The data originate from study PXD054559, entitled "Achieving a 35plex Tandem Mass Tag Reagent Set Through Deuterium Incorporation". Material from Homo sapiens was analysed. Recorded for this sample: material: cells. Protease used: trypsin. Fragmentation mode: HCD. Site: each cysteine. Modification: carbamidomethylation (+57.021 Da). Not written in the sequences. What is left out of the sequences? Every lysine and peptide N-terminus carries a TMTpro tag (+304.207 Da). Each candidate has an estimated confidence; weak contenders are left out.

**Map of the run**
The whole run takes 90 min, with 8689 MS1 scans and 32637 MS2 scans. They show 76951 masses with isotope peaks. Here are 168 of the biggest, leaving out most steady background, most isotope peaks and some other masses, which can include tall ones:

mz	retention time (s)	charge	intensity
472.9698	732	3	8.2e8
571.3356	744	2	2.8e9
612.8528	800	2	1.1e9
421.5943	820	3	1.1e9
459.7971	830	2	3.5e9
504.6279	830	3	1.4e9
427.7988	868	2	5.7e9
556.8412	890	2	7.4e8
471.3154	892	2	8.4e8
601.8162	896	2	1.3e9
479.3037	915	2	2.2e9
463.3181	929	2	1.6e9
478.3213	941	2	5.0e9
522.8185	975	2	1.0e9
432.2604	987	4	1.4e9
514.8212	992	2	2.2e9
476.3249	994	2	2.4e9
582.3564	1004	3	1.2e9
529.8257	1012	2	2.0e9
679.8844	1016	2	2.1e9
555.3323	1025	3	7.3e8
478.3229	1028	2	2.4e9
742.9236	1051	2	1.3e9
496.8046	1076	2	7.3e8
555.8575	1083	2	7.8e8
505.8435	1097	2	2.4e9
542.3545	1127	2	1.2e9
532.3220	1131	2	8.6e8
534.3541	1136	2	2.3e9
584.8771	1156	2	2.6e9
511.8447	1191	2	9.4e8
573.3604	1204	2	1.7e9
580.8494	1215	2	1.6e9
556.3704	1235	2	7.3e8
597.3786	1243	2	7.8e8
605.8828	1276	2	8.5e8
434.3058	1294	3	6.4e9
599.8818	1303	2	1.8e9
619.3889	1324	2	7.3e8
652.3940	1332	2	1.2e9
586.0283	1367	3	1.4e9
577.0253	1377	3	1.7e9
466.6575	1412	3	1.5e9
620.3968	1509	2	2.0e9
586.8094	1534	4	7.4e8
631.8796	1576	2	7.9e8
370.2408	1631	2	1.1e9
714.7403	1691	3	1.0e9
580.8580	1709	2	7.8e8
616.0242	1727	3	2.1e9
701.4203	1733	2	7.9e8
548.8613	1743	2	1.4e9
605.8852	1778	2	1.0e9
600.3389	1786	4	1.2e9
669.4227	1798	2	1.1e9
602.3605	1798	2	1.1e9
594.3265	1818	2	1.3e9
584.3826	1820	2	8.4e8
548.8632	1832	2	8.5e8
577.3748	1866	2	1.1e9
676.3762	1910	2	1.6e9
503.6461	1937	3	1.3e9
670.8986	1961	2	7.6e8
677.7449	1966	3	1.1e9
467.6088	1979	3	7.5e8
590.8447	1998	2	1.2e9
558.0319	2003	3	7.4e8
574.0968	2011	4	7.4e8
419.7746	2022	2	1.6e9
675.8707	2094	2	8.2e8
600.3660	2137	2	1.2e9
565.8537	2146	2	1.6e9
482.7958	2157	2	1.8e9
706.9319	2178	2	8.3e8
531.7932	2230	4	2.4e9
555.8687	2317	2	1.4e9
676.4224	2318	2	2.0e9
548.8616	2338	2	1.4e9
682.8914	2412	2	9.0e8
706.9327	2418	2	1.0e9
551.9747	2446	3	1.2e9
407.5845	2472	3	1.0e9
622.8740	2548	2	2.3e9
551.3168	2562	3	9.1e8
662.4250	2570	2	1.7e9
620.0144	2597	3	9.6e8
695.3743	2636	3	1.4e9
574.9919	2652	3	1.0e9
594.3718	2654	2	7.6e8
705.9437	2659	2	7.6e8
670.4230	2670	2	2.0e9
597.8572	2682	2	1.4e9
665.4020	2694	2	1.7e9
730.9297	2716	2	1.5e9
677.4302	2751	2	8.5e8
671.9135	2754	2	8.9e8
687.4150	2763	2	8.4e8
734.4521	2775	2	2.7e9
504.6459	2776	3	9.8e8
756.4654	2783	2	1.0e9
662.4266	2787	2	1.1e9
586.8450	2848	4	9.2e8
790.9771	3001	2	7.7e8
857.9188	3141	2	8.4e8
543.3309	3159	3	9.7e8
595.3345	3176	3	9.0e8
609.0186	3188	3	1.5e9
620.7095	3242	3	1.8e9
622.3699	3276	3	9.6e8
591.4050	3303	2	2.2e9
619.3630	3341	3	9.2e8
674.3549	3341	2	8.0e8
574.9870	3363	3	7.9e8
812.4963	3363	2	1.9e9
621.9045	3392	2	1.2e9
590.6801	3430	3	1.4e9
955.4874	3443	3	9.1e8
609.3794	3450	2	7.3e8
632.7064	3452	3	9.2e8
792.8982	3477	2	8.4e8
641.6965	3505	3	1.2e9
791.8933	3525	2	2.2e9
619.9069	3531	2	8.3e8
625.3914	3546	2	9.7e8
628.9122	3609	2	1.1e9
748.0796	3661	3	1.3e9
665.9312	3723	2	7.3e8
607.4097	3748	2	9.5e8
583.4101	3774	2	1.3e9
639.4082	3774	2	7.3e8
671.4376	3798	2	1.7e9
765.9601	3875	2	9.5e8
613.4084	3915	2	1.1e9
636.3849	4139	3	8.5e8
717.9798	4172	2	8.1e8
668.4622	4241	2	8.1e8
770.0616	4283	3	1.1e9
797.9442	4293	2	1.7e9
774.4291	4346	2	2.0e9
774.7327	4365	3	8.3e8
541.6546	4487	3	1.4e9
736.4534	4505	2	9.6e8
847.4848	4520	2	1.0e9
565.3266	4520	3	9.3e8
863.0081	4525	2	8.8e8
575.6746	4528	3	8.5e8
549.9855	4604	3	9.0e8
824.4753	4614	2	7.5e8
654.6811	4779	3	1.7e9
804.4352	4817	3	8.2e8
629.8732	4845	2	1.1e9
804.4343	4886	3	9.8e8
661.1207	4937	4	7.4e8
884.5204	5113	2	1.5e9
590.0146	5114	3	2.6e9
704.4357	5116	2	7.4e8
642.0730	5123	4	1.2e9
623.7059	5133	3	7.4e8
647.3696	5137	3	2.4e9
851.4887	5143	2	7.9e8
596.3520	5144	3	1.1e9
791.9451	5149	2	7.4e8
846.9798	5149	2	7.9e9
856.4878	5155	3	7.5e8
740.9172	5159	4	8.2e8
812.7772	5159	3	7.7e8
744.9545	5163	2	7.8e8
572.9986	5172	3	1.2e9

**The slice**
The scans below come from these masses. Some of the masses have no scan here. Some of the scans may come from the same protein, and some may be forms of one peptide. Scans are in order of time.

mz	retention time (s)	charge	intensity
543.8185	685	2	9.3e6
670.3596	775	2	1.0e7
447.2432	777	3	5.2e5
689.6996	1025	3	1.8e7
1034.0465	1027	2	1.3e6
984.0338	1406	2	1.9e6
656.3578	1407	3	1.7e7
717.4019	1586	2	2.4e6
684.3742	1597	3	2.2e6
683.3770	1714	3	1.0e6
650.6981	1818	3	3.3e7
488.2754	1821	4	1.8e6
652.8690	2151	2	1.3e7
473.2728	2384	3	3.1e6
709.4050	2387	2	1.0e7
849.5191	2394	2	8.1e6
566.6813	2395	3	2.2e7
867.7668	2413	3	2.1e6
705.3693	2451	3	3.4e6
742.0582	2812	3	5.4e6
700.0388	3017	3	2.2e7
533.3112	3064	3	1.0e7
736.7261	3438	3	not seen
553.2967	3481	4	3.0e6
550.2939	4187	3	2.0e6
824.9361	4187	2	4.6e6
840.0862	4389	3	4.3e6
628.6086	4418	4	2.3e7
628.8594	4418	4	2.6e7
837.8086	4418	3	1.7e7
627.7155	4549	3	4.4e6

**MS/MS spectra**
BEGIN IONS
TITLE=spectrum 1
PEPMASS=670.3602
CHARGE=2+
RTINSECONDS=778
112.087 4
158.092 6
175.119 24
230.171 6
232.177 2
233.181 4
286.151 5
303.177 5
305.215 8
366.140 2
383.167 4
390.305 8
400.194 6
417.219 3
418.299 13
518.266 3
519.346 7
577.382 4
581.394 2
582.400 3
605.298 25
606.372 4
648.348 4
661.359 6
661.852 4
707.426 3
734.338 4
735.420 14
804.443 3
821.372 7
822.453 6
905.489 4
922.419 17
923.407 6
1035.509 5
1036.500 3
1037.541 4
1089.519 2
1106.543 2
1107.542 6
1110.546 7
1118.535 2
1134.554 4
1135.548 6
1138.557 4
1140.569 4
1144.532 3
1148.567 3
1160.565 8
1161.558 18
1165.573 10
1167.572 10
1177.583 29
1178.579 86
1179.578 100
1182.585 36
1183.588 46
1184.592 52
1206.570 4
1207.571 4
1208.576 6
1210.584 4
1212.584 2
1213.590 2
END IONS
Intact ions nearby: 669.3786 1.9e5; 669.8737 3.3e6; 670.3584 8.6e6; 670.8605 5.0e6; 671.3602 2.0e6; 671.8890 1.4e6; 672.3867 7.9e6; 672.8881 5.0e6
Interpreted peaks:
- 112.087: imm. R-NH3
- 158.092: y1-NH3
- 175.119: y1
- 286.151: y2-NH3
- 303.177: y2
- 305.215: whole tag
- 390.305: a1
- 400.194: y3-NH3
- 417.219: y3
- 418.299: b1
- 518.266: y4
- 519.346: b2
- 605.298: y5
- 606.372: b3
- 661.359: precursor-H2O^2+
- 661.852: precursor-NH3^2+
- 707.426: a4
- 734.338: y6
- 735.420: b4
- 804.443: b5-H2O
- 821.372: y7
- 822.453: b5
- 905.489: b6-H2O
- 922.419: y8
- 1037.541: b7
- 1148.567: b8-NH3
Top candidate: LTSESTNQR [0.99]
Protein: Transmembrane emp24 domain-containing protein 4 (TMED4, Q7Z7H5)

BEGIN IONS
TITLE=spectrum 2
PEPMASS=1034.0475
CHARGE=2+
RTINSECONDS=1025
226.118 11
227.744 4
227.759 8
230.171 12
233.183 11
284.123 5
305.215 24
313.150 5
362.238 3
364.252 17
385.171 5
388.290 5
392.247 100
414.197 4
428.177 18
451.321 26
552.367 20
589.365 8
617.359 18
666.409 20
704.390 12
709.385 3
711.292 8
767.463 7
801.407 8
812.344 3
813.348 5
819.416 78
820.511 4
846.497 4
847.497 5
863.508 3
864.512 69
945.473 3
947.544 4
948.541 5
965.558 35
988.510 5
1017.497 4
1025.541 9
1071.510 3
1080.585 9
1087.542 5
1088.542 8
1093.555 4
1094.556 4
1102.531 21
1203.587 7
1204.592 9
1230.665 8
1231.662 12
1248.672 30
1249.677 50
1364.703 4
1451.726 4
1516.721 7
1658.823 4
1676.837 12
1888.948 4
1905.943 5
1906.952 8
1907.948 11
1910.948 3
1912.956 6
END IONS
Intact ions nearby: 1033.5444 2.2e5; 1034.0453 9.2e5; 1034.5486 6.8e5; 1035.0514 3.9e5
Interpreted peaks:
- 226.118: PQ internal
- 284.123: DPA internal
- 305.215: whole tag
- 313.150: PQS internal
- 364.252: a1
- 385.171: PADT internal
- 392.247: b1
- 414.197: TPTN internal
- 428.177: PQSD internal
- 451.321: y1
- 552.367: y2
- 589.365: a3
- 617.359: b3
- 666.409: y3
- 704.390: b4
- 767.463: y4
- 801.407: b5-H2O
- 819.416: b5
- 846.497: y5-H2O
- 864.512: y5
- 947.544: y6-H2O
- 948.541: y6-NH3
- 965.558: y6
- 1025.541: precursor-NH3^2+
- 1080.585: y7
- 1102.531: b8
- 1203.587: b9
- 1204.592: b9 isotope
- 1230.665: y9-H2O
- 1231.662: y9-NH3
- 1248.672: y9
- 1658.823: y13-NH3
Top candidate: SPQSDPADTPTNTK [0.99]
Protein: Proliferation marker protein Ki-67 (MKI67, P46013)

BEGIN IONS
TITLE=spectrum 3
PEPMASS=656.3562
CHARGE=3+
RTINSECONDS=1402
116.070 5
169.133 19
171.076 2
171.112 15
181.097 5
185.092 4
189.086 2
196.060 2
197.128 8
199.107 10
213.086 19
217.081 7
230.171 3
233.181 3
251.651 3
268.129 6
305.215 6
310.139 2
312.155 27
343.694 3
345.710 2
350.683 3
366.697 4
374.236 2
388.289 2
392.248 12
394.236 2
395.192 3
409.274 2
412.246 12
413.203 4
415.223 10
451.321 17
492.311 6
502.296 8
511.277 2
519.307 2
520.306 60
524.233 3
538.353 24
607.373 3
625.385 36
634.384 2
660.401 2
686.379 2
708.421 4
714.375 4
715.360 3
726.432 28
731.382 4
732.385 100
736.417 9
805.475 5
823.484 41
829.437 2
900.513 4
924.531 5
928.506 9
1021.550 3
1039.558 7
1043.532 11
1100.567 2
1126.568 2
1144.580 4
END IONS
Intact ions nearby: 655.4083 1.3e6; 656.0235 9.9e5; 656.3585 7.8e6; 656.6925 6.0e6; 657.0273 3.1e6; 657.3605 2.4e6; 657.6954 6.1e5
Interpreted peaks:
- 169.133: PV-CO internal
- 171.076: TS-H2O internal
- 171.112: TP-CO internal
- 181.097: TP-H2O internal
- 185.092: PD-CO internal
- 189.086: TS internal
- 197.128: PV internal
- 199.107: TP internal
- 213.086: PD internal
- 217.081: DT internal
- 305.215: whole tag
- 310.139: PDP internal
- 312.155: DPV internal
- 392.248: b1
- 412.246: y5^2+
- 413.203: PVDT internal
- 451.321: y1
- 492.311: a2
- 502.296: b2-H2O
- 511.277: y7-H2O^2+
- 520.306: b2
- 524.233: PDPVD internal
- 538.353: y2
- 607.373: y3-H2O
- 625.385: y3
- 708.421: y4-H2O
- 714.375: b4-H2O
- 715.360: b4-NH3
- 726.432: y4
- 732.385: b4
- 805.475: y5-H2O
- 823.484: y5
- 829.437: b5
- 900.513: a6
- 924.531: y6
- 928.506: b6
- 1021.550: y7-H2O
- 1039.558: y7
- 1043.532: b7
- 1126.568: b8-H2O
- 1144.580: b8
Top candidate: SQPDPVDTPTSSK [0.99]
Protein: Proliferation marker protein Ki-67 (MKI67, P46013)

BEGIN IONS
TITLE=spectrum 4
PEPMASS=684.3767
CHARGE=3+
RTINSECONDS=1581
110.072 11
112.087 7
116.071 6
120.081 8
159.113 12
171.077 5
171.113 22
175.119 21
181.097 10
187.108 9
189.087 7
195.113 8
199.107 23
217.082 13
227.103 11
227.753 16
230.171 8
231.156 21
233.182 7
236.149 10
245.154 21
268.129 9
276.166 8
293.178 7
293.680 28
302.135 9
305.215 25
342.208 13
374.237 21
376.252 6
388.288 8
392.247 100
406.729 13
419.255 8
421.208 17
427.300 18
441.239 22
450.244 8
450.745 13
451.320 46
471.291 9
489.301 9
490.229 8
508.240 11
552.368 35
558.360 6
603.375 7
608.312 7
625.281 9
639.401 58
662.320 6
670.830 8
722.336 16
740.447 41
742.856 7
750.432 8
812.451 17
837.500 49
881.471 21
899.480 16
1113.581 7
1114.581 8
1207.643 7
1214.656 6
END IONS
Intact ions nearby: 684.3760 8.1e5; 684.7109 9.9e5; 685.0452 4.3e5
Interpreted peaks:
- 159.113: SV-CO internal
- 171.077: TS-H2O internal
- 171.113: TP-CO internal
- 181.097: TP-H2O internal
- 187.108: SV internal
- 189.087: TS internal
- 195.113: PP internal
- 199.107: TP internal
- 217.082: ES internal
- 227.103: PE internal
- 302.135: SVD internal
- 305.215: whole tag
- 392.247: b1
- 419.255: y5^2+
- 421.208: PPPE internal
- 451.320: y1
- 471.291: b2-H2O
- 489.301: b2
- 508.240: PPPES internal
- 552.368: y2
- 558.360: a3
- 625.281: PPESVD internal
- 639.401: y3
- 740.447: y4
- 812.451: b5
- 837.500: y5
- 881.471: b6-H2O
- 899.480: b6
- 1113.581: b8
- 1114.581: b8 isotope
Top candidate: SPPPESVDTPTSTK [0.99]
Protein: Proliferation marker protein Ki-67 (MKI67, P46013)

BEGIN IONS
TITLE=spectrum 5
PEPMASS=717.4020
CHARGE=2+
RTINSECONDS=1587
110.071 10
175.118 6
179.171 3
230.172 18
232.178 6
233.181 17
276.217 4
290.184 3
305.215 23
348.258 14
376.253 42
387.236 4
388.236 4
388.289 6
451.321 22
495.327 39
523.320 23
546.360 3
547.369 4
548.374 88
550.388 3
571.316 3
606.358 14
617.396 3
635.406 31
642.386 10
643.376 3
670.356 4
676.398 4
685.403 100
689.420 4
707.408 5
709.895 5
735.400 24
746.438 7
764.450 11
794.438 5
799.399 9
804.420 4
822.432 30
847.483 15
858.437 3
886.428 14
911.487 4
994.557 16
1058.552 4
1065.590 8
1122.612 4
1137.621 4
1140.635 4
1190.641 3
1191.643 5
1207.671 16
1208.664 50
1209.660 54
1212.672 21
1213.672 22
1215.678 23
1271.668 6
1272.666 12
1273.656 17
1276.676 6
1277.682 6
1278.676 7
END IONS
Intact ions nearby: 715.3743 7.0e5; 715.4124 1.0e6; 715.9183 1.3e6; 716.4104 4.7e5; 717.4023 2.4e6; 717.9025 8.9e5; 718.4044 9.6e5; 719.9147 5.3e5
Interpreted peaks:
- 305.215: whole tag
- 348.258: a1
- 376.253: b1
- 451.321: y1
- 495.327: a2
- 523.320: b2
- 548.374: y2
- 606.358: b3-CH4SO
- 617.396: y3-H2O
- 635.406: y3
- 670.356: b3
- 685.403: precursor-CH4SO^2+
- 735.400: b4-CH4SO
- 746.438: y4-H2O
- 764.450: y4
- 799.399: b4
- 822.432: b5-CH4SO
- 847.483: y5-CH4SO
- 858.437: a5
- 886.428: b5
- 911.487: y5
- 994.557: y6-CH4SO
- 1058.552: y6
Top candidate: AFM(ox)ESPK [0.99]
Protein: Proliferation marker protein Ki-67 (MKI67, P46013)

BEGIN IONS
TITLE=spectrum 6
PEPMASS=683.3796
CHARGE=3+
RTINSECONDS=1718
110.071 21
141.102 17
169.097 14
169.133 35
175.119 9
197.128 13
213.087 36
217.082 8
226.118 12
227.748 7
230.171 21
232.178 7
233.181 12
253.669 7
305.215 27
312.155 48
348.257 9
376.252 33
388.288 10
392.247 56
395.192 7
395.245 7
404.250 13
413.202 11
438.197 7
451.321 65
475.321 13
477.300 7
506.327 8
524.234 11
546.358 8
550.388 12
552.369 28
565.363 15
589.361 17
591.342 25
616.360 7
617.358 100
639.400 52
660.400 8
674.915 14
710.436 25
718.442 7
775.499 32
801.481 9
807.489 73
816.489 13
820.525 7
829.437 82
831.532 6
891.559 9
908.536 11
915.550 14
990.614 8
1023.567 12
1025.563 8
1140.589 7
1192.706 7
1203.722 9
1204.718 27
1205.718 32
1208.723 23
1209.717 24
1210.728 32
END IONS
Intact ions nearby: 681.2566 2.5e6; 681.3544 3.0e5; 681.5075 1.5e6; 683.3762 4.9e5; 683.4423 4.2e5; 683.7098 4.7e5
Interpreted peaks:
- 141.102: PA-CO internal
- 169.097: PA internal
- 169.133: PV-CO internal
- 197.128: PV internal
- 213.087: PD internal
- 217.082: DT internal
- 226.118: PQ internal
- 305.215: whole tag
- 312.155: DPV internal
- 392.247: b1
- 395.245: y5-H2O^2+
- 404.250: y5^2+
- 413.202: PVDT internal
- 438.197: PQPD internal
- 451.321: y1
- 524.234: PDPVD internal
- 552.369: y2
- 589.361: a3
- 617.358: b3
- 639.400: y3
- 710.436: y4
- 807.489: y5
- 829.437: b5
- 908.536: y6
- 1023.567: y7
- 1025.563: b7
- 1140.589: b8
Top candidate: SPQPDPVDTPASTK [0.99]
Protein: Proliferation marker protein Ki-67 (MKI67, P46013)

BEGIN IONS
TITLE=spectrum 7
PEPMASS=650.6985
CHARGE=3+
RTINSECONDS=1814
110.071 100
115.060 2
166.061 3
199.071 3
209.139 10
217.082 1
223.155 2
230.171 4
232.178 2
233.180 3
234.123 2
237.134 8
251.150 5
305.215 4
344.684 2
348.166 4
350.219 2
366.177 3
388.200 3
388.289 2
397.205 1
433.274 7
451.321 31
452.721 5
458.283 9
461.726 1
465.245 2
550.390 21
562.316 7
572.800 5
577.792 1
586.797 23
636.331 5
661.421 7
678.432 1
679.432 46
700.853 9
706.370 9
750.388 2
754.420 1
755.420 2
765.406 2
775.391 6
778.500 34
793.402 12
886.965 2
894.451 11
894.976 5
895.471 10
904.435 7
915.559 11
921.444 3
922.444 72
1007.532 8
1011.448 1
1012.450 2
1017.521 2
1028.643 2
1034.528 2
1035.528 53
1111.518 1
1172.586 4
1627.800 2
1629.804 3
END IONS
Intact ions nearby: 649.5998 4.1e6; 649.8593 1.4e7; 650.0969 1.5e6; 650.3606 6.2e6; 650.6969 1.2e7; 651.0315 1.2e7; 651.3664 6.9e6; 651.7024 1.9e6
Interpreted peaks:
- 110.071: imm. H
- 199.071: ES-H2O internal
- 209.139: HV-CO internal
- 217.082: ES internal
- 223.155: IH-CO internal
- 237.134: HV internal
- 251.150: IH internal
- 305.215: whole tag
- 348.166: HVE-H2O internal
- 350.219: IHV internal
- 366.177: HVE internal
- 433.274: b1
- 451.321: y1
- 458.283: y5^2+
- 465.245: HVEV internal
- 550.390: y2
- 562.316: b2
- 577.792: b8-H2O^2+
- 586.797: b8^2+
- 636.331: b9^2+
- 661.421: y3-H2O
- 679.432: y3
- 700.853: b10^2+
- 706.370: b4
- 750.388: b11^2+
- 765.406: a5
- 775.391: b5-H2O
- 778.500: y4
- 793.402: b5
- 894.451: a6
- 904.435: b6-H2O
- 915.559: y5
- 922.444: b6
- 1007.532: a7
- 1017.521: b7-H2O
- 1028.643: y6
- 1035.528: b7
- 1172.586: b8
Top candidate: QESGSEIHVEVK [0.99]
Protein: Proliferation marker protein Ki-67 (MKI67, P46013)

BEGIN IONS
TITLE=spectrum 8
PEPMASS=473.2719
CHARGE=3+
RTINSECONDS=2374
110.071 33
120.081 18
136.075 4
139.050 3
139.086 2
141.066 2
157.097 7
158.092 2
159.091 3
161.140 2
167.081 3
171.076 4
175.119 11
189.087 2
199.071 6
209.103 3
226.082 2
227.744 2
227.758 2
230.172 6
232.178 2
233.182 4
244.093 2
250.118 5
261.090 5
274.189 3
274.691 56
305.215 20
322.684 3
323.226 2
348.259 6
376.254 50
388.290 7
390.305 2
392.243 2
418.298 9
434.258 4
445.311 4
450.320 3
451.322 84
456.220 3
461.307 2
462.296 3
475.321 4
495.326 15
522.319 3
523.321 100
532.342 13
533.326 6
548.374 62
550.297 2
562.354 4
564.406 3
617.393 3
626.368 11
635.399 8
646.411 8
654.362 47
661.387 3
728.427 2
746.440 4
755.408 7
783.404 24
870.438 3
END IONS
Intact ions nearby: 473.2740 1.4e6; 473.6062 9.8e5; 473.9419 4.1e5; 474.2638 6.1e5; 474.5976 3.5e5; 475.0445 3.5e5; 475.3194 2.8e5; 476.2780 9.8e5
Against scan 5, the neutral mass is about 16.00 Da lighter. The peaks in common include scan 5's b1, b2, y1 and y2. Moved by the same mass: scan 5's b3 to 654.362, b4 to 783.404, b5 to 870.438.
Interpreted peaks:
- 120.081: imm. F
- 261.090: ME internal
- 274.691: y2^2+
- 305.215: whole tag
- 348.259: a1
- 376.254: b1
- 451.322: y1
- 495.326: a2
- 523.321: b2
- 548.374: y2
- 617.393: y3-H2O
- 626.368: a3
- 654.362: b3
- 746.440: y4-H2O
- 755.408: a4
- 783.404: b4
- 870.438: b5
Top candidate: AFMESPK [0.98]
Protein: Proliferation marker protein Ki-67 (MKI67, P46013)

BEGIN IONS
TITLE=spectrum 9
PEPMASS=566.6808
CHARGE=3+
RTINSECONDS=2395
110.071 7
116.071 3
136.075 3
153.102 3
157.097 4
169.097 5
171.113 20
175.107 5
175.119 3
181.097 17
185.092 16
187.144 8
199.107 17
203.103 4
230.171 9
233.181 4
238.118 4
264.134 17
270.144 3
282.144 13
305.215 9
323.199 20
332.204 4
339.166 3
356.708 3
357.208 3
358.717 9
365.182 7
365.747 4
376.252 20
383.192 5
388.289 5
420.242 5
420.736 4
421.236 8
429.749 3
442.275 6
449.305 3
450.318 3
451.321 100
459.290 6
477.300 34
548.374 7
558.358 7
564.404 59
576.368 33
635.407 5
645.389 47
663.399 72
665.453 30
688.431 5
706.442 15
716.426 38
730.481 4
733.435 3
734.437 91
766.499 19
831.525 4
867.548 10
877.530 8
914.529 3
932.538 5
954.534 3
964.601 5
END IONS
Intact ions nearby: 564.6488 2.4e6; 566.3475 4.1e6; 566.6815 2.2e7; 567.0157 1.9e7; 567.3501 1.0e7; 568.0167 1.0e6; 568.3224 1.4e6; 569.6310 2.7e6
Interpreted peaks:
- 169.097: AP internal
- 171.113: PT-CO internal
- 175.107: TT-CO internal
- 181.097: PT-H2O internal
- 185.092: TT-H2O internal
- 199.107: PT internal
- 203.103: TT internal
- 270.144: APT internal
- 305.215: whole tag
- 376.252: b1
- 449.305: a2
- 451.321: y1
- 459.290: b2-H2O
- 477.300: b2
- 548.374: a3
- 558.358: b3-H2O
- 564.404: y2
- 576.368: b3
- 635.407: a4
- 645.389: b4-H2O
- 663.399: b4
- 665.453: y3
- 706.442: a5
- 716.426: b5-H2O
- 734.437: b5
- 766.499: y4
- 867.548: y5
- 914.529: b7-H2O
- 932.538: b7
- 964.601: y6
Top candidate: ATVSAPTTTLK [0.99]
Protein: AP-4 complex subunit epsilon-1 (AP4E1, Q9UPM8)

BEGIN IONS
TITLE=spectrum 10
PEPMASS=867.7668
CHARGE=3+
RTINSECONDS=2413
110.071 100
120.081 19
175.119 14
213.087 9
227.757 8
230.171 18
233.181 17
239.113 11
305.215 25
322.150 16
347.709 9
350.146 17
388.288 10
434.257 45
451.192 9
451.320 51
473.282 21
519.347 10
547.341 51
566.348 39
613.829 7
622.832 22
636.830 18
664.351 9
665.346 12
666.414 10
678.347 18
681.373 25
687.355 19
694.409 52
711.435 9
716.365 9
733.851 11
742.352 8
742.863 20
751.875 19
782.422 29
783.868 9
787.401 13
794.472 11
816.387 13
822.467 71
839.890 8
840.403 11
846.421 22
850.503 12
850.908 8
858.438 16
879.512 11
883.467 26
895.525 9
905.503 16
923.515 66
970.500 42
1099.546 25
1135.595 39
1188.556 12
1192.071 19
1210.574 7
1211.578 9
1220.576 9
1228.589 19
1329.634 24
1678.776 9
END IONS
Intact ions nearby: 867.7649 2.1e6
Interpreted peaks:
- 110.071: imm. H
- 120.081: imm. F
- 213.087: PD internal
- 239.113: HT internal
- 305.215: whole tag
- 350.146: PDH internal
- 434.257: b1
- 451.192: TPDH internal
- 451.320: y1
- 519.347: a2
- 547.341: b2
- 566.348: y2
- 636.830: b8^2+
- 664.351: y3-NH3
- 666.414: a3
- 678.347: b9-H2O^2+
- 681.373: y3
- 687.355: b9^2+
- 694.409: b3
- 733.851: y10^2+
- 742.863: b10-H2O^2+
- 751.875: b10^2+
- 782.422: y4
- 794.472: a4
- 822.467: b4
- 839.890: y12^2+
- 850.908: b12-H2O^2+
- 883.467: y5
- 895.525: a5
- 905.503: b5-H2O
- 923.515: b5
- 970.500: y6
- 1099.546: y7
- 1135.595: b7
- 1210.574: y8-H2O
- 1211.578: y8-H2O isotope
- 1228.589: y8
- 1329.634: y9
- 1678.776: y12
Top candidate: ELFQTPDHTEESTTDDK [0.99]
Protein: Proliferation marker protein Ki-67 (MKI67, P46013)

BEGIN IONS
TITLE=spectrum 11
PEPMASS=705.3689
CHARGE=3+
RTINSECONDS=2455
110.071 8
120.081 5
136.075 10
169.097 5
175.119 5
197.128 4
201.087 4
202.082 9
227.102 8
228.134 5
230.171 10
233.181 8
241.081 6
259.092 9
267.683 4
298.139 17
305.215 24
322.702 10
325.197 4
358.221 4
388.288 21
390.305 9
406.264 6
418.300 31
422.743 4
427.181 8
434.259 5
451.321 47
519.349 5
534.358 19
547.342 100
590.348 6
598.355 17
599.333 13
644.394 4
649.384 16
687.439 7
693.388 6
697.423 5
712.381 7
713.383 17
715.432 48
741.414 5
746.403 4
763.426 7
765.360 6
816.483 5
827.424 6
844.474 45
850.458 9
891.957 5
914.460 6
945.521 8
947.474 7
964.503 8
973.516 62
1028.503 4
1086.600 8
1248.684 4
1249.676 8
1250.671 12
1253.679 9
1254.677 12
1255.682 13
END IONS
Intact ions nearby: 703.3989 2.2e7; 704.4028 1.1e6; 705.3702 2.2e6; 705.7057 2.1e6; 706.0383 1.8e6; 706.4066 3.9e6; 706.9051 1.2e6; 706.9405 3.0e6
Interpreted peaks:
- 169.097: PA internal
- 201.087: AE internal
- 202.082: NS internal
- 227.102: EP internal
- 228.134: LN internal
- 241.081: EE-H2O internal
- 259.092: EE internal
- 298.139: EPA internal
- 305.215: whole tag
- 390.305: a1
- 418.300: b1
- 427.181: EPAE internal
- 451.321: y1
- 519.349: a2
- 534.358: y2-CH4SO
- 547.342: b2
- 598.355: y2
- 644.394: b3
- 649.384: y3-CH4SO
- 687.439: a4
- 697.423: b4-H2O
- 713.383: y3
- 715.432: b4
- 763.426: y4-CH4SO
- 816.483: a5
- 827.424: y4
- 844.474: b5
- 850.458: y5-CH4SO
- 914.460: y5
- 945.521: a6
- 964.503: y6-CH4SO
- 973.516: b6
- 1028.503: y6
- 1086.600: b7
Top candidate: IEPAEELNSNDM(ox)K [0.99]
Protein: Proliferation marker protein Ki-67 (MKI67, P46013)

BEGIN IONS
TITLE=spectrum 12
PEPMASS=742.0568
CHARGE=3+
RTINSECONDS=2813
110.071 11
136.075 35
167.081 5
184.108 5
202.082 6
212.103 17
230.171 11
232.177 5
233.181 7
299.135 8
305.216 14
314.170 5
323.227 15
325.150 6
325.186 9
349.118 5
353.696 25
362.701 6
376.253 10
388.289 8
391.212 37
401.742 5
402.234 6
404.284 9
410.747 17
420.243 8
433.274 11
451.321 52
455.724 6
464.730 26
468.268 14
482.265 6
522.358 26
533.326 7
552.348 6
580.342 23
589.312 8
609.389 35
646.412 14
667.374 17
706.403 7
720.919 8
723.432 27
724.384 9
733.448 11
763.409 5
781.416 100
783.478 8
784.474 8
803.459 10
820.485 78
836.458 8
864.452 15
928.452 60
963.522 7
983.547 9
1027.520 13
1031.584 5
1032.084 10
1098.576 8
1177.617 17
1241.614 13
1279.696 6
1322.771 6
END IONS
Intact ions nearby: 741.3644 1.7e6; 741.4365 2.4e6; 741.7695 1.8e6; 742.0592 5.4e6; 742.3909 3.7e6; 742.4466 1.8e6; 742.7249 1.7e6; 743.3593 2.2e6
Interpreted peaks:
- 136.075: imm. Y
- 184.108: PN-CO internal
- 202.082: NS internal
- 212.103: PN internal
- 299.135: PNS internal
- 305.216: whole tag
- 314.170: VVD internal
- 349.118: SGGM(ox) internal
- 376.253: b1
- 401.742: y5-H2O^2+
- 402.234: y5-NH3^2+
- 410.747: y5^2+
- 433.274: b2
- 451.321: y1
- 522.358: y2
- 552.348: a3
- 580.342: b3
- 609.389: y3
- 667.374: b4
- 706.403: y4-NH3
- 723.432: y4
- 763.409: b6-H2O
- 781.416: b6
- 803.459: y5-NH3
- 820.485: y5
- 864.452: b7-CH4SO
- 928.452: b7
- 963.522: b8-CH4SO
- 983.547: y6
- 1027.520: b8
- 1098.576: y7
- 1177.617: b10-CH4SO
- 1241.614: b10
- 1279.696: y9-NH3
Top candidate: AGFSGGM(ox)VVDYPNSAK [0.99]
Protein: 18S rRNA (guanine-N(7))-methyltransferase (BUD23, O43709)

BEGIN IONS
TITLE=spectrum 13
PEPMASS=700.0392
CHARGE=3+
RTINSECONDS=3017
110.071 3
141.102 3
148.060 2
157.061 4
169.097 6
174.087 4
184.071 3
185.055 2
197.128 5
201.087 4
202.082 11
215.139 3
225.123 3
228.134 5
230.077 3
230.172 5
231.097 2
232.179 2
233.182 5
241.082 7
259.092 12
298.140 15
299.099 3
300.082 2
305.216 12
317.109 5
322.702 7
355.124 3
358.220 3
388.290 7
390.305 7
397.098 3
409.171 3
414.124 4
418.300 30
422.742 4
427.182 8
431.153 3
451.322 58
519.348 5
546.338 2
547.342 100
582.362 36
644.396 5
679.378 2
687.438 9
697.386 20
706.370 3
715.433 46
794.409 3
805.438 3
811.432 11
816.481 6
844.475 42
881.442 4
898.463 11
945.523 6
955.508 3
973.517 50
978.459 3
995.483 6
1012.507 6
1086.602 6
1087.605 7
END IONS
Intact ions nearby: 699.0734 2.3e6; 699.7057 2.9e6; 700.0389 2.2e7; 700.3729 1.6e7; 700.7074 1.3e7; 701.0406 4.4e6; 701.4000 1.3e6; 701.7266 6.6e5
Relative to scan 11, this peptide measures about 15.99 Da lighter. The peaks in common include scan 11's b1, b2, b3, b4, b5, b6, b7 and y1. Shifted by that mass: scan 11's y2 to 582.362, y3 to 697.386, y4 to 811.432, y5 to 898.463, y6 to 1012.507.
Interpreted peaks:
- 141.102: PA-CO internal
- 169.097: PA internal
- 174.087: NS-CO internal
- 184.071: NS-H2O internal
- 201.087: AE internal
- 202.082: NS internal
- 228.134: LN internal
- 230.077: ND internal
- 231.097: EE-CO internal
- 241.082: EE-H2O internal
- 259.092: EE internal
- 298.140: EPA internal
- 299.099: SND-H2O internal
- 305.216: whole tag
- 317.109: SND internal
- 390.305: a1
- 418.300: b1
- 427.182: EPAE internal
- 431.153: NSND internal
- 451.322: y1
- 519.348: a2
- 547.342: b2
- 582.362: y2
- 644.396: b3
- 679.378: y3-H2O
- 687.438: a4
- 697.386: y3
- 715.433: b4
- 794.409: y4-NH3
- 811.432: y4
- 816.481: a5
- 844.475: b5
- 881.442: y5-NH3
- 898.463: y5
- 945.523: a6
- 955.508: b6-H2O
- 973.517: b6
- 995.483: y6-NH3
- 1012.507: y6
- 1086.602: b7
- 1087.605: b7 isotope
Top candidate: IEPAEELNSNDMK [0.99]
Protein: Proliferation marker protein Ki-67 (MKI67, P46013)

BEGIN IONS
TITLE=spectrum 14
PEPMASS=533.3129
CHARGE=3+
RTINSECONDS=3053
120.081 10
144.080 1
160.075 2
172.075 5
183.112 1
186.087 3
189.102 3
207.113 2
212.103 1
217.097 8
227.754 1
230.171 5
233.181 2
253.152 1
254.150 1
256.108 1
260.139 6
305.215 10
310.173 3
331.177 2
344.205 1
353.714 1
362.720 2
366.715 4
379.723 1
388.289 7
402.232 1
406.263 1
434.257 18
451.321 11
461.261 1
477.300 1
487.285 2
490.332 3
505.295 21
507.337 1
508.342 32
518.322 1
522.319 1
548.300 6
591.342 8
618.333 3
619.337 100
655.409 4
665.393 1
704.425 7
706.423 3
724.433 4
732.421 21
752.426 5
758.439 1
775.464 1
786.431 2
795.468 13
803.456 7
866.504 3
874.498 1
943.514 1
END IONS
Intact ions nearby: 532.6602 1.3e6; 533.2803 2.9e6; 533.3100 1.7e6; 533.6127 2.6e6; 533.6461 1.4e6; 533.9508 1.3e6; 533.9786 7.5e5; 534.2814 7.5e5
Interpreted peaks:
- 120.081: imm. F
- 186.087: AN internal
- 189.102: S(-h2o)F-CO internal
- 212.103: AAS(-h2o) internal
- 217.097: S(-h2o)F internal
- 305.215: whole tag
- 353.714: y4-H2O^2+
- 362.720: y4^2+
- 406.263: a1
- 434.257: b1
- 451.321: y1
- 477.300: a2
- 487.285: b2-H2O
- 490.332: y2-H2O
- 505.295: b2
- 508.342: y2
- 591.342: a3
- 619.337: b3
- 655.409: y3
- 704.425: a4
- 706.423: y4-H2O
- 724.433: y4
- 732.421: b4
- 775.464: a5
- 786.431: b5-NH3
- 795.468: y5
- 803.456: b5
- 866.504: y6
- 874.498: b6
- 943.514: b7
Top candidate: EANLAAS(-h2o)FGK [0.90]
Protein: Dihydrolipoyl dehydrogenase, mitochondrial (DLD, P09622)

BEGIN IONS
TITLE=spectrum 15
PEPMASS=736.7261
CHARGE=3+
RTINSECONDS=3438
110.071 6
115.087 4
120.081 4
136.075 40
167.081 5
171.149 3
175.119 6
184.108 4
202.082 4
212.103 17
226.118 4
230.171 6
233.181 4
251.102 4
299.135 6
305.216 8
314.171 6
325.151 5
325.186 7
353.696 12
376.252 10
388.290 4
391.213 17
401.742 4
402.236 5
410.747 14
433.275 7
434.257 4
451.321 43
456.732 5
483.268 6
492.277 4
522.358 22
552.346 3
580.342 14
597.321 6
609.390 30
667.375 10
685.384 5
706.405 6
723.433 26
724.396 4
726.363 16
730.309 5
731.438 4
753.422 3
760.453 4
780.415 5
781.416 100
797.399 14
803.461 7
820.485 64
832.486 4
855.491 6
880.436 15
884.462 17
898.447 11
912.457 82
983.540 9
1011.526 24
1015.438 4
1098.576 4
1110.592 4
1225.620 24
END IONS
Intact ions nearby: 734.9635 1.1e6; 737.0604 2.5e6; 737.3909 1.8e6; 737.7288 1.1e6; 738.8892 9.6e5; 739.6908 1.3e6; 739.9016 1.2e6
Relative to scan 12, the neutral mass is about 15.99 Da lighter. Recurring here: that scan's y1, y2, y3, y4, y5, y5^2+, y6 and y7. Shifted by that mass: scan 12's b7 to 912.457, b8 to 1011.526, b10 to 1225.620.
Interpreted peaks:
- 120.081: imm. F
- 136.075: imm. Y
- 184.108: PN-CO internal
- 202.082: NS internal
- 212.103: PN internal
- 299.135: PNS internal
- 305.216: whole tag
- 314.171: VVD internal
- 376.252: b1
- 401.742: y5-H2O^2+
- 402.236: y5-NH3^2+
- 410.747: y5^2+
- 433.275: b2
- 451.321: y1
- 483.268: y6-H2O^2+
- 492.277: y6^2+
- 522.358: y2
- 552.346: a3
- 580.342: b3
- 609.390: y3
- 667.375: b4
- 706.405: y4-NH3
- 723.433: y4
- 724.396: b5
- 753.422: a6
- 781.416: b6
- 803.461: y5-NH3
- 820.485: y5
- 884.462: a7
- 912.457: b7
- 983.540: y6
- 1011.526: b8
- 1098.576: y7
- 1110.592: b9
- 1225.620: b10
Top candidate: AGFSGGMVVDYPNSAK [0.99]
Protein: 18S rRNA (guanine-N(7))-methyltransferase (BUD23, O43709)

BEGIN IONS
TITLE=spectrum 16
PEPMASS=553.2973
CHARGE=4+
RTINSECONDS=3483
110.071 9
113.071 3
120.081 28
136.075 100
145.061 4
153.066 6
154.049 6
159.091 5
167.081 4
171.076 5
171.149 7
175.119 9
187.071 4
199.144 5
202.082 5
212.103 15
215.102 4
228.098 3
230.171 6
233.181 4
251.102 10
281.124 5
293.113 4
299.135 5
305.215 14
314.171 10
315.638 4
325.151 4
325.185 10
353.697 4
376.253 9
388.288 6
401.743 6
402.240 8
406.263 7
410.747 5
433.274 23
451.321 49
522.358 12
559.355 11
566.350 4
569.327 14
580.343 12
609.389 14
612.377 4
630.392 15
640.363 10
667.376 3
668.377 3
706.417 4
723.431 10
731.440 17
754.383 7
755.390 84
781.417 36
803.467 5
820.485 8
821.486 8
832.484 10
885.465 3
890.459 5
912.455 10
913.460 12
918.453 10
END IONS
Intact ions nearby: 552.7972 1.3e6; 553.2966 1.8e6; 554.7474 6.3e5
Interpreted peaks:
- 120.081: imm. F
- 136.075: imm. Y
- 145.061: SG internal
- 171.149: VV-CO internal
- 199.144: VV internal
- 202.082: NS internal
- 212.103: PN internal
- 215.102: VD internal
- 281.124: PNS-H2O internal
- 299.135: PNS internal
- 305.215: whole tag
- 314.171: VVD internal
- 376.253: b1
- 401.743: y5-H2O^2+
- 410.747: y5^2+
- 433.274: b2
- 451.321: y1
- 522.358: y2
- 580.343: b3
- 609.389: y3
- 667.376: b4
- 668.377: b4 isotope
- 723.431: y4
- 781.417: b6
- 803.467: y5-NH3
- 820.485: y5
- 821.486: y5 isotope
- 912.455: b7
- 913.460: b7 isotope
Top candidate: AGFSGGMVVDYPNSAK isolated at M+2 [0.99]
Protein: 18S rRNA (guanine-N(7))-methyltransferase (BUD23, O43709)

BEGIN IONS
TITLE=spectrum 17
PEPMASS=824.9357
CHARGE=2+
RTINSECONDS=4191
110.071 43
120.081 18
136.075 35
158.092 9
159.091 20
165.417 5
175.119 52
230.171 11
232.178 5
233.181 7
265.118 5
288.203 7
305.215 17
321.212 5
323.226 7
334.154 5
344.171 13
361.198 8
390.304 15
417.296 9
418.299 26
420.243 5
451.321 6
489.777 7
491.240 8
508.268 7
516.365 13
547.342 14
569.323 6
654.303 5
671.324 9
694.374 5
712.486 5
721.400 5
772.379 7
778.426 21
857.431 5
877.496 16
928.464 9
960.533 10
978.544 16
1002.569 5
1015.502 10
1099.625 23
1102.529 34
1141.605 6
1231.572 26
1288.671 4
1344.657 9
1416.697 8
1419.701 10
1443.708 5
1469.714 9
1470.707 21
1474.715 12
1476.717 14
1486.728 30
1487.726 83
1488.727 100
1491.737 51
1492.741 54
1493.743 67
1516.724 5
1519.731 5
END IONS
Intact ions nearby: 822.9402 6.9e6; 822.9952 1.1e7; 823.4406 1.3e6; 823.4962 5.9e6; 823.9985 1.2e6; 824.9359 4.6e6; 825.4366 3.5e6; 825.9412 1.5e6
Interpreted peaks:
- 120.081: imm. F
- 136.075: imm. Y
- 158.092: y1-NH3
- 159.091: imm. W
- 175.119: y1
- 305.215: whole tag
- 344.171: y2-NH3
- 361.198: y2
- 390.304: a1
- 418.299: b1
- 491.240: y3-NH3
- 508.268: y3
- 547.342: b2
- 654.303: y4-NH3
- 671.324: y4
- 721.400: b4
- 772.379: y5
- 778.426: b5
- 877.496: b6
- 928.464: y7
- 960.533: b7-H2O
- 978.544: b7
- 1015.502: y8
- 1102.529: y9
- 1141.605: b8
- 1231.572: y10
- 1288.671: b9
Top candidate: IESSGVTYFWR [0.99]
Protein: General transcription factor 3C polypeptide 4 (GTF3C4, Q9UKN8)

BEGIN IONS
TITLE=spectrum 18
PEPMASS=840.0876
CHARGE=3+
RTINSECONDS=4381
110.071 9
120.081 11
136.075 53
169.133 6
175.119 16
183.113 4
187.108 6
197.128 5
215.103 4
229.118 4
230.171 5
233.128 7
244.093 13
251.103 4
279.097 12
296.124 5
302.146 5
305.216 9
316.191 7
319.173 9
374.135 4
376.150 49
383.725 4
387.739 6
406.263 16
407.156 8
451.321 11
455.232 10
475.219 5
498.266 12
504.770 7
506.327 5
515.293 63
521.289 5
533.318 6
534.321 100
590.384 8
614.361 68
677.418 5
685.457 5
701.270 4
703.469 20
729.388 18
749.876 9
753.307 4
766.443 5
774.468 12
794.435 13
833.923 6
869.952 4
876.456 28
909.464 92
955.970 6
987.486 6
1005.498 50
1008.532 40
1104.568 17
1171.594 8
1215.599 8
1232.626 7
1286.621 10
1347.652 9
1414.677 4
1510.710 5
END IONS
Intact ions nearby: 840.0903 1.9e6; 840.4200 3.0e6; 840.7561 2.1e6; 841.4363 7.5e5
Interpreted peaks:
- 120.081: imm. F
- 136.075: imm. Y
- 169.133: VP-CO internal
- 175.119: y1
- 187.108: DV-CO internal
- 197.128: VP internal
- 215.103: DV internal
- 229.118: VE internal
- 244.093: DQ internal
- 251.103: YD-CO internal
- 279.097: YD internal
- 302.146: y3-NH3
- 305.216: whole tag
- 319.173: y3
- 376.150: PYD internal
- 406.263: b1
- 407.156: YDQ internal
- 475.219: PYDV internal
- 498.266: y5-NH3
- 506.327: a2
- 515.293: y5
- 534.321: b2
- 614.361: y6
- 729.388: y7
- 753.307: PYDVYD internal
- 766.443: a4
- 794.435: b4
- 876.456: y8
- 909.464: b5
- 987.486: y9-H2O
- 1005.498: y9
- 1008.532: b6
- 1104.568: y10
- 1171.594: b7
- 1215.599: y11-NH3
- 1232.626: y11
- 1286.621: b8
- 1347.652: y12
- 1414.677: b9
- 1510.710: y13
Top candidate: TQPYDVYDQVEFDVPVGSR [0.99]
Protein: NADH dehydrogenase [ubiquinone] iron-sulfur protein 2, mitochondrial (NDUFS2, O75306)

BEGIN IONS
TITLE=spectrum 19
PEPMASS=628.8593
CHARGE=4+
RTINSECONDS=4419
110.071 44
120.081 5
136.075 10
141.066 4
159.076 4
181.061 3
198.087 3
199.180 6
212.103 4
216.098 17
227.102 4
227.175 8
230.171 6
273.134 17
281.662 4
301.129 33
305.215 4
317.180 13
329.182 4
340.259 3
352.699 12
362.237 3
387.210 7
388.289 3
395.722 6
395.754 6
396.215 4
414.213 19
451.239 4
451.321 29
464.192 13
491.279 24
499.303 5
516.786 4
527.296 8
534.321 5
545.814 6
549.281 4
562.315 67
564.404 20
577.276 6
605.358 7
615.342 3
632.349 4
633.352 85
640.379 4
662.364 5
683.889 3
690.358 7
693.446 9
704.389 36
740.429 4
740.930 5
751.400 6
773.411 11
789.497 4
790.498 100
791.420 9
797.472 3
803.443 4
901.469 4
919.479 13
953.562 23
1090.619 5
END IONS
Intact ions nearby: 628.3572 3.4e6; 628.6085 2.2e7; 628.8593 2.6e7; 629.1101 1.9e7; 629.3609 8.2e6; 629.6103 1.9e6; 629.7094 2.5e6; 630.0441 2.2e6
Interpreted peaks:
- 110.071: imm. H
- 136.075: imm. Y
- 141.066: AS-H2O internal
- 159.076: AS internal
- 198.087: SQ-H2O internal
- 199.180: LI-CO internal
- 216.098: SQ internal
- 227.102: PE internal
- 227.175: LI internal
- 273.134: YH-CO internal
- 301.129: YH internal
- 305.215: whole tag
- 329.182: SQL internal
- 340.259: LIL internal
- 362.237: b1
- 395.754: y4^2+
- 414.213: LYH internal
- 451.321: y1
- 464.192: YHY internal
- 491.279: b2
- 527.296: ILYH internal
- 534.321: a3
- 545.814: y6^2+
- 562.315: b3
- 564.404: y2
- 577.276: LYHY internal
- 605.358: a4
- 615.342: b4-H2O
- 633.352: b4
- 683.889: y8^2+
- 693.446: y3
- 704.389: b5
- 740.429: y9^2+
- 740.930: y9^2+ isotope
- 773.411: b6-H2O
- 790.498: y4
- 791.420: b6
- 901.469: b7-H2O
- 919.479: b7
- 953.562: y5
- 1090.619: y6
Top candidate: GEAAASQLILYHYPELK isolated at M+1 [0.99]
Protein: ATP synthase mitochondrial F1 complex assembly factor 1 (ATPAF1, Q5TC12)

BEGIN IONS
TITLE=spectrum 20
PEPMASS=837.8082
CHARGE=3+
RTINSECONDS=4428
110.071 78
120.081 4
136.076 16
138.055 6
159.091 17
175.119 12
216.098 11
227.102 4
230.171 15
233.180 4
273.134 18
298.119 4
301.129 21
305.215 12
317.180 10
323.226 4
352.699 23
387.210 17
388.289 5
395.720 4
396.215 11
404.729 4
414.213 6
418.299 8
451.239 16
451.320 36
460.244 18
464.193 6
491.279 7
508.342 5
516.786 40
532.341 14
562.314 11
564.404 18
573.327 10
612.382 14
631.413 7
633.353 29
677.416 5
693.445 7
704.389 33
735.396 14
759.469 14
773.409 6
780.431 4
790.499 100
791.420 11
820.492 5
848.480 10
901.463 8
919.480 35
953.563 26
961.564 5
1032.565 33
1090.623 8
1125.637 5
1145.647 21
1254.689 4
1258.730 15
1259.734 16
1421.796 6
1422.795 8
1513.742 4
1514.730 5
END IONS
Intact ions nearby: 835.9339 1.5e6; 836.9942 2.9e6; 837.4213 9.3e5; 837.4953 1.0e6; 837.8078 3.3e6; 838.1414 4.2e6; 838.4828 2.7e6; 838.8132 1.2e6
Interpreted peaks:
- 110.071: imm. H
- 136.076: imm. Y
- 216.098: SQ internal
- 227.102: PE internal
- 273.134: YH-CO internal
- 301.129: YH internal
- 305.215: whole tag
- 414.213: LYH internal
- 451.320: y1
- 464.193: YHY internal
- 491.279: b2
- 562.314: b3
- 564.404: y2
- 633.353: b4
- 693.445: y3
- 704.389: b5
- 773.409: b6-H2O
- 790.499: y4
- 791.420: b6
- 901.463: b7-H2O
- 919.480: b7
- 953.563: y5
- 1032.565: b8
- 1090.623: y6
- 1145.647: b9
- 1258.730: b10
- 1259.734: b10 isotope
- 1421.796: b11
- 1422.795: b11 isotope
Top candidate: GEAAASQLILYHYPELK [0.99]
Protein: ATP synthase mitochondrial F1 complex assembly factor 1 (ATPAF1, Q5TC12)

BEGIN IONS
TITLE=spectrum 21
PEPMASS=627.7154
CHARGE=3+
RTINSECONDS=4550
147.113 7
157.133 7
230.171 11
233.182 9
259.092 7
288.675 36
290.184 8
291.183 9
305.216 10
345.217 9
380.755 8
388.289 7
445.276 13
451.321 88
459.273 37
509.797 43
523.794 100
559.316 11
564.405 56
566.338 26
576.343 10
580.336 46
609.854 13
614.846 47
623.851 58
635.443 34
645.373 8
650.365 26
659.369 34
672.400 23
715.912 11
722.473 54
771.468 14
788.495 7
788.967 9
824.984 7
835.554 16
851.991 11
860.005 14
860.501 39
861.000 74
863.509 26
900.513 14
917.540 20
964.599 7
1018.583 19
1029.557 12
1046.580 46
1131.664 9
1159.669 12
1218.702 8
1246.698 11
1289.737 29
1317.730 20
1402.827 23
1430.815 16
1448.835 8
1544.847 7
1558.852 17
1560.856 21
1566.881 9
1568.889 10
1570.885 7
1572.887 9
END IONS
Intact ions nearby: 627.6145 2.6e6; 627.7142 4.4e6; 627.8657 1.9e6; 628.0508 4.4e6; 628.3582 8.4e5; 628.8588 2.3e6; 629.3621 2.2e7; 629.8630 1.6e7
Interpreted peaks:
- 259.092: EE internal
- 288.675: b2^2+
- 305.216: whole tag
- 345.217: b3^2+
- 451.321: y1
- 459.273: b5^2+
- 523.794: b6^2+
- 559.316: b2-NH3
- 564.405: y2
- 576.343: b2
- 580.336: b7^2+
- 614.846: b8-H2O^2+
- 623.851: b8^2+
- 635.443: y3
- 650.365: b9-H2O^2+
- 659.369: b9^2+
- 672.400: b3-NH3
- 715.912: b10^2+
- 722.473: y4
- 771.468: b4-NH3
- 788.495: b4
- 835.554: y5
- 900.513: b5-NH3
- 917.540: b5
- 964.599: y6
- 1018.583: a6
- 1029.557: b6-NH3
- 1046.580: b6
- 1131.664: a7
- 1159.669: b7
- 1218.702: a8
- 1246.698: b8
- 1289.737: a9
- 1317.730: b9
- 1402.827: a10
- 1430.815: b10
Top candidate: RDIVEELSALK [0.99]
Protein: Proliferation marker protein Ki-67 (MKI67, P46013)

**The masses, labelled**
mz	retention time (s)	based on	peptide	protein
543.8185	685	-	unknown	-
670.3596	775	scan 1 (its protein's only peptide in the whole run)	LTSESTNQR	TMED4 (rests on one peptide)
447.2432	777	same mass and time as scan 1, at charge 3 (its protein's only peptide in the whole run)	LTSESTNQR	TMED4 (rests on one peptide)
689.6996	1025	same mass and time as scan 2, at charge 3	SPQSDPADTPTNTK	MKI67
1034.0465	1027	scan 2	SPQSDPADTPTNTK	MKI67
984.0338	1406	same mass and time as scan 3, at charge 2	SQPDPVDTPTSSK	MKI67
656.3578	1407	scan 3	SQPDPVDTPTSSK	MKI67
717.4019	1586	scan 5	AFM(ox)ESPK	MKI67
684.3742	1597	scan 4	SPPPESVDTPTSTK	MKI67
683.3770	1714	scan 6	SPQPDPVDTPASTK	MKI67
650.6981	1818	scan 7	QESGSEIHVEVK	MKI67
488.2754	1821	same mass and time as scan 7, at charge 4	QESGSEIHVEVK	MKI67
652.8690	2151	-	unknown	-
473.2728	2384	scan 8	AFMESPK	MKI67
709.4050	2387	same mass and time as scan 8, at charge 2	AFMESPK	MKI67
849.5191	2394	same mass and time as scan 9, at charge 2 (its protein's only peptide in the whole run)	ATVSAPTTTLK	AP4E1 (rests on one peptide)
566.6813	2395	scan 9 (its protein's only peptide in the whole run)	ATVSAPTTTLK	AP4E1 (rests on one peptide)
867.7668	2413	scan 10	ELFQTPDHTEESTTDDK	MKI67
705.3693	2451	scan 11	IEPAEELNSNDM(ox)K	MKI67
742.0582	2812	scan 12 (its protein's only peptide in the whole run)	AGFSGGM(ox)VVDYPNSAK	BUD23 (rests on one peptide)
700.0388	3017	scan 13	IEPAEELNSNDMK	MKI67
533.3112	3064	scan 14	EANLAAS(-h2o)FGK	DLD
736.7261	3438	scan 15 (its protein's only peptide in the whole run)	AGFSGGMVVDYPNSAK	BUD23 (rests on one peptide)
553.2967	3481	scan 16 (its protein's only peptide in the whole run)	AGFSGGMVVDYPNSAK isolated at M+2	BUD23 (rests on one peptide)
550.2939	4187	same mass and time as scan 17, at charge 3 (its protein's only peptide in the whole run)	IESSGVTYFWR	GTF3C4 (rests on one peptide)
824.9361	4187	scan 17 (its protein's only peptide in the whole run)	IESSGVTYFWR	GTF3C4 (rests on one peptide)
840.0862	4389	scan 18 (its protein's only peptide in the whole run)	TQPYDVYDQVEFDVPVGSR	NDUFS2 (rests on one peptide)
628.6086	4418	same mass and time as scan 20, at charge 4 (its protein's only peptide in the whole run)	GEAAASQLILYHYPELK	ATPAF1 (rests on one peptide)
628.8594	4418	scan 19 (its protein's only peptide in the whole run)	GEAAASQLILYHYPELK isolated at M+1	ATPAF1 (rests on one peptide)
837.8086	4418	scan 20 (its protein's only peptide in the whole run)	GEAAASQLILYHYPELK	ATPAF1 (rests on one peptide)
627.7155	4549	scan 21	RDIVEELSALK	MKI67

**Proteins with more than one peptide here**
- Scans 2, 3, 4, 5, 6, 7, 8, 10, 11, 13 and 21: 9 peptides of Proliferation marker protein Ki-67 (MKI67, P46013). These scans cover residues 561-572, 1131-1144, 1496-1508, 1675-1681, 1861-1874, 2081-2097, 2128-2138, 2344-2357 and 3059-3071 of its 3256 residues.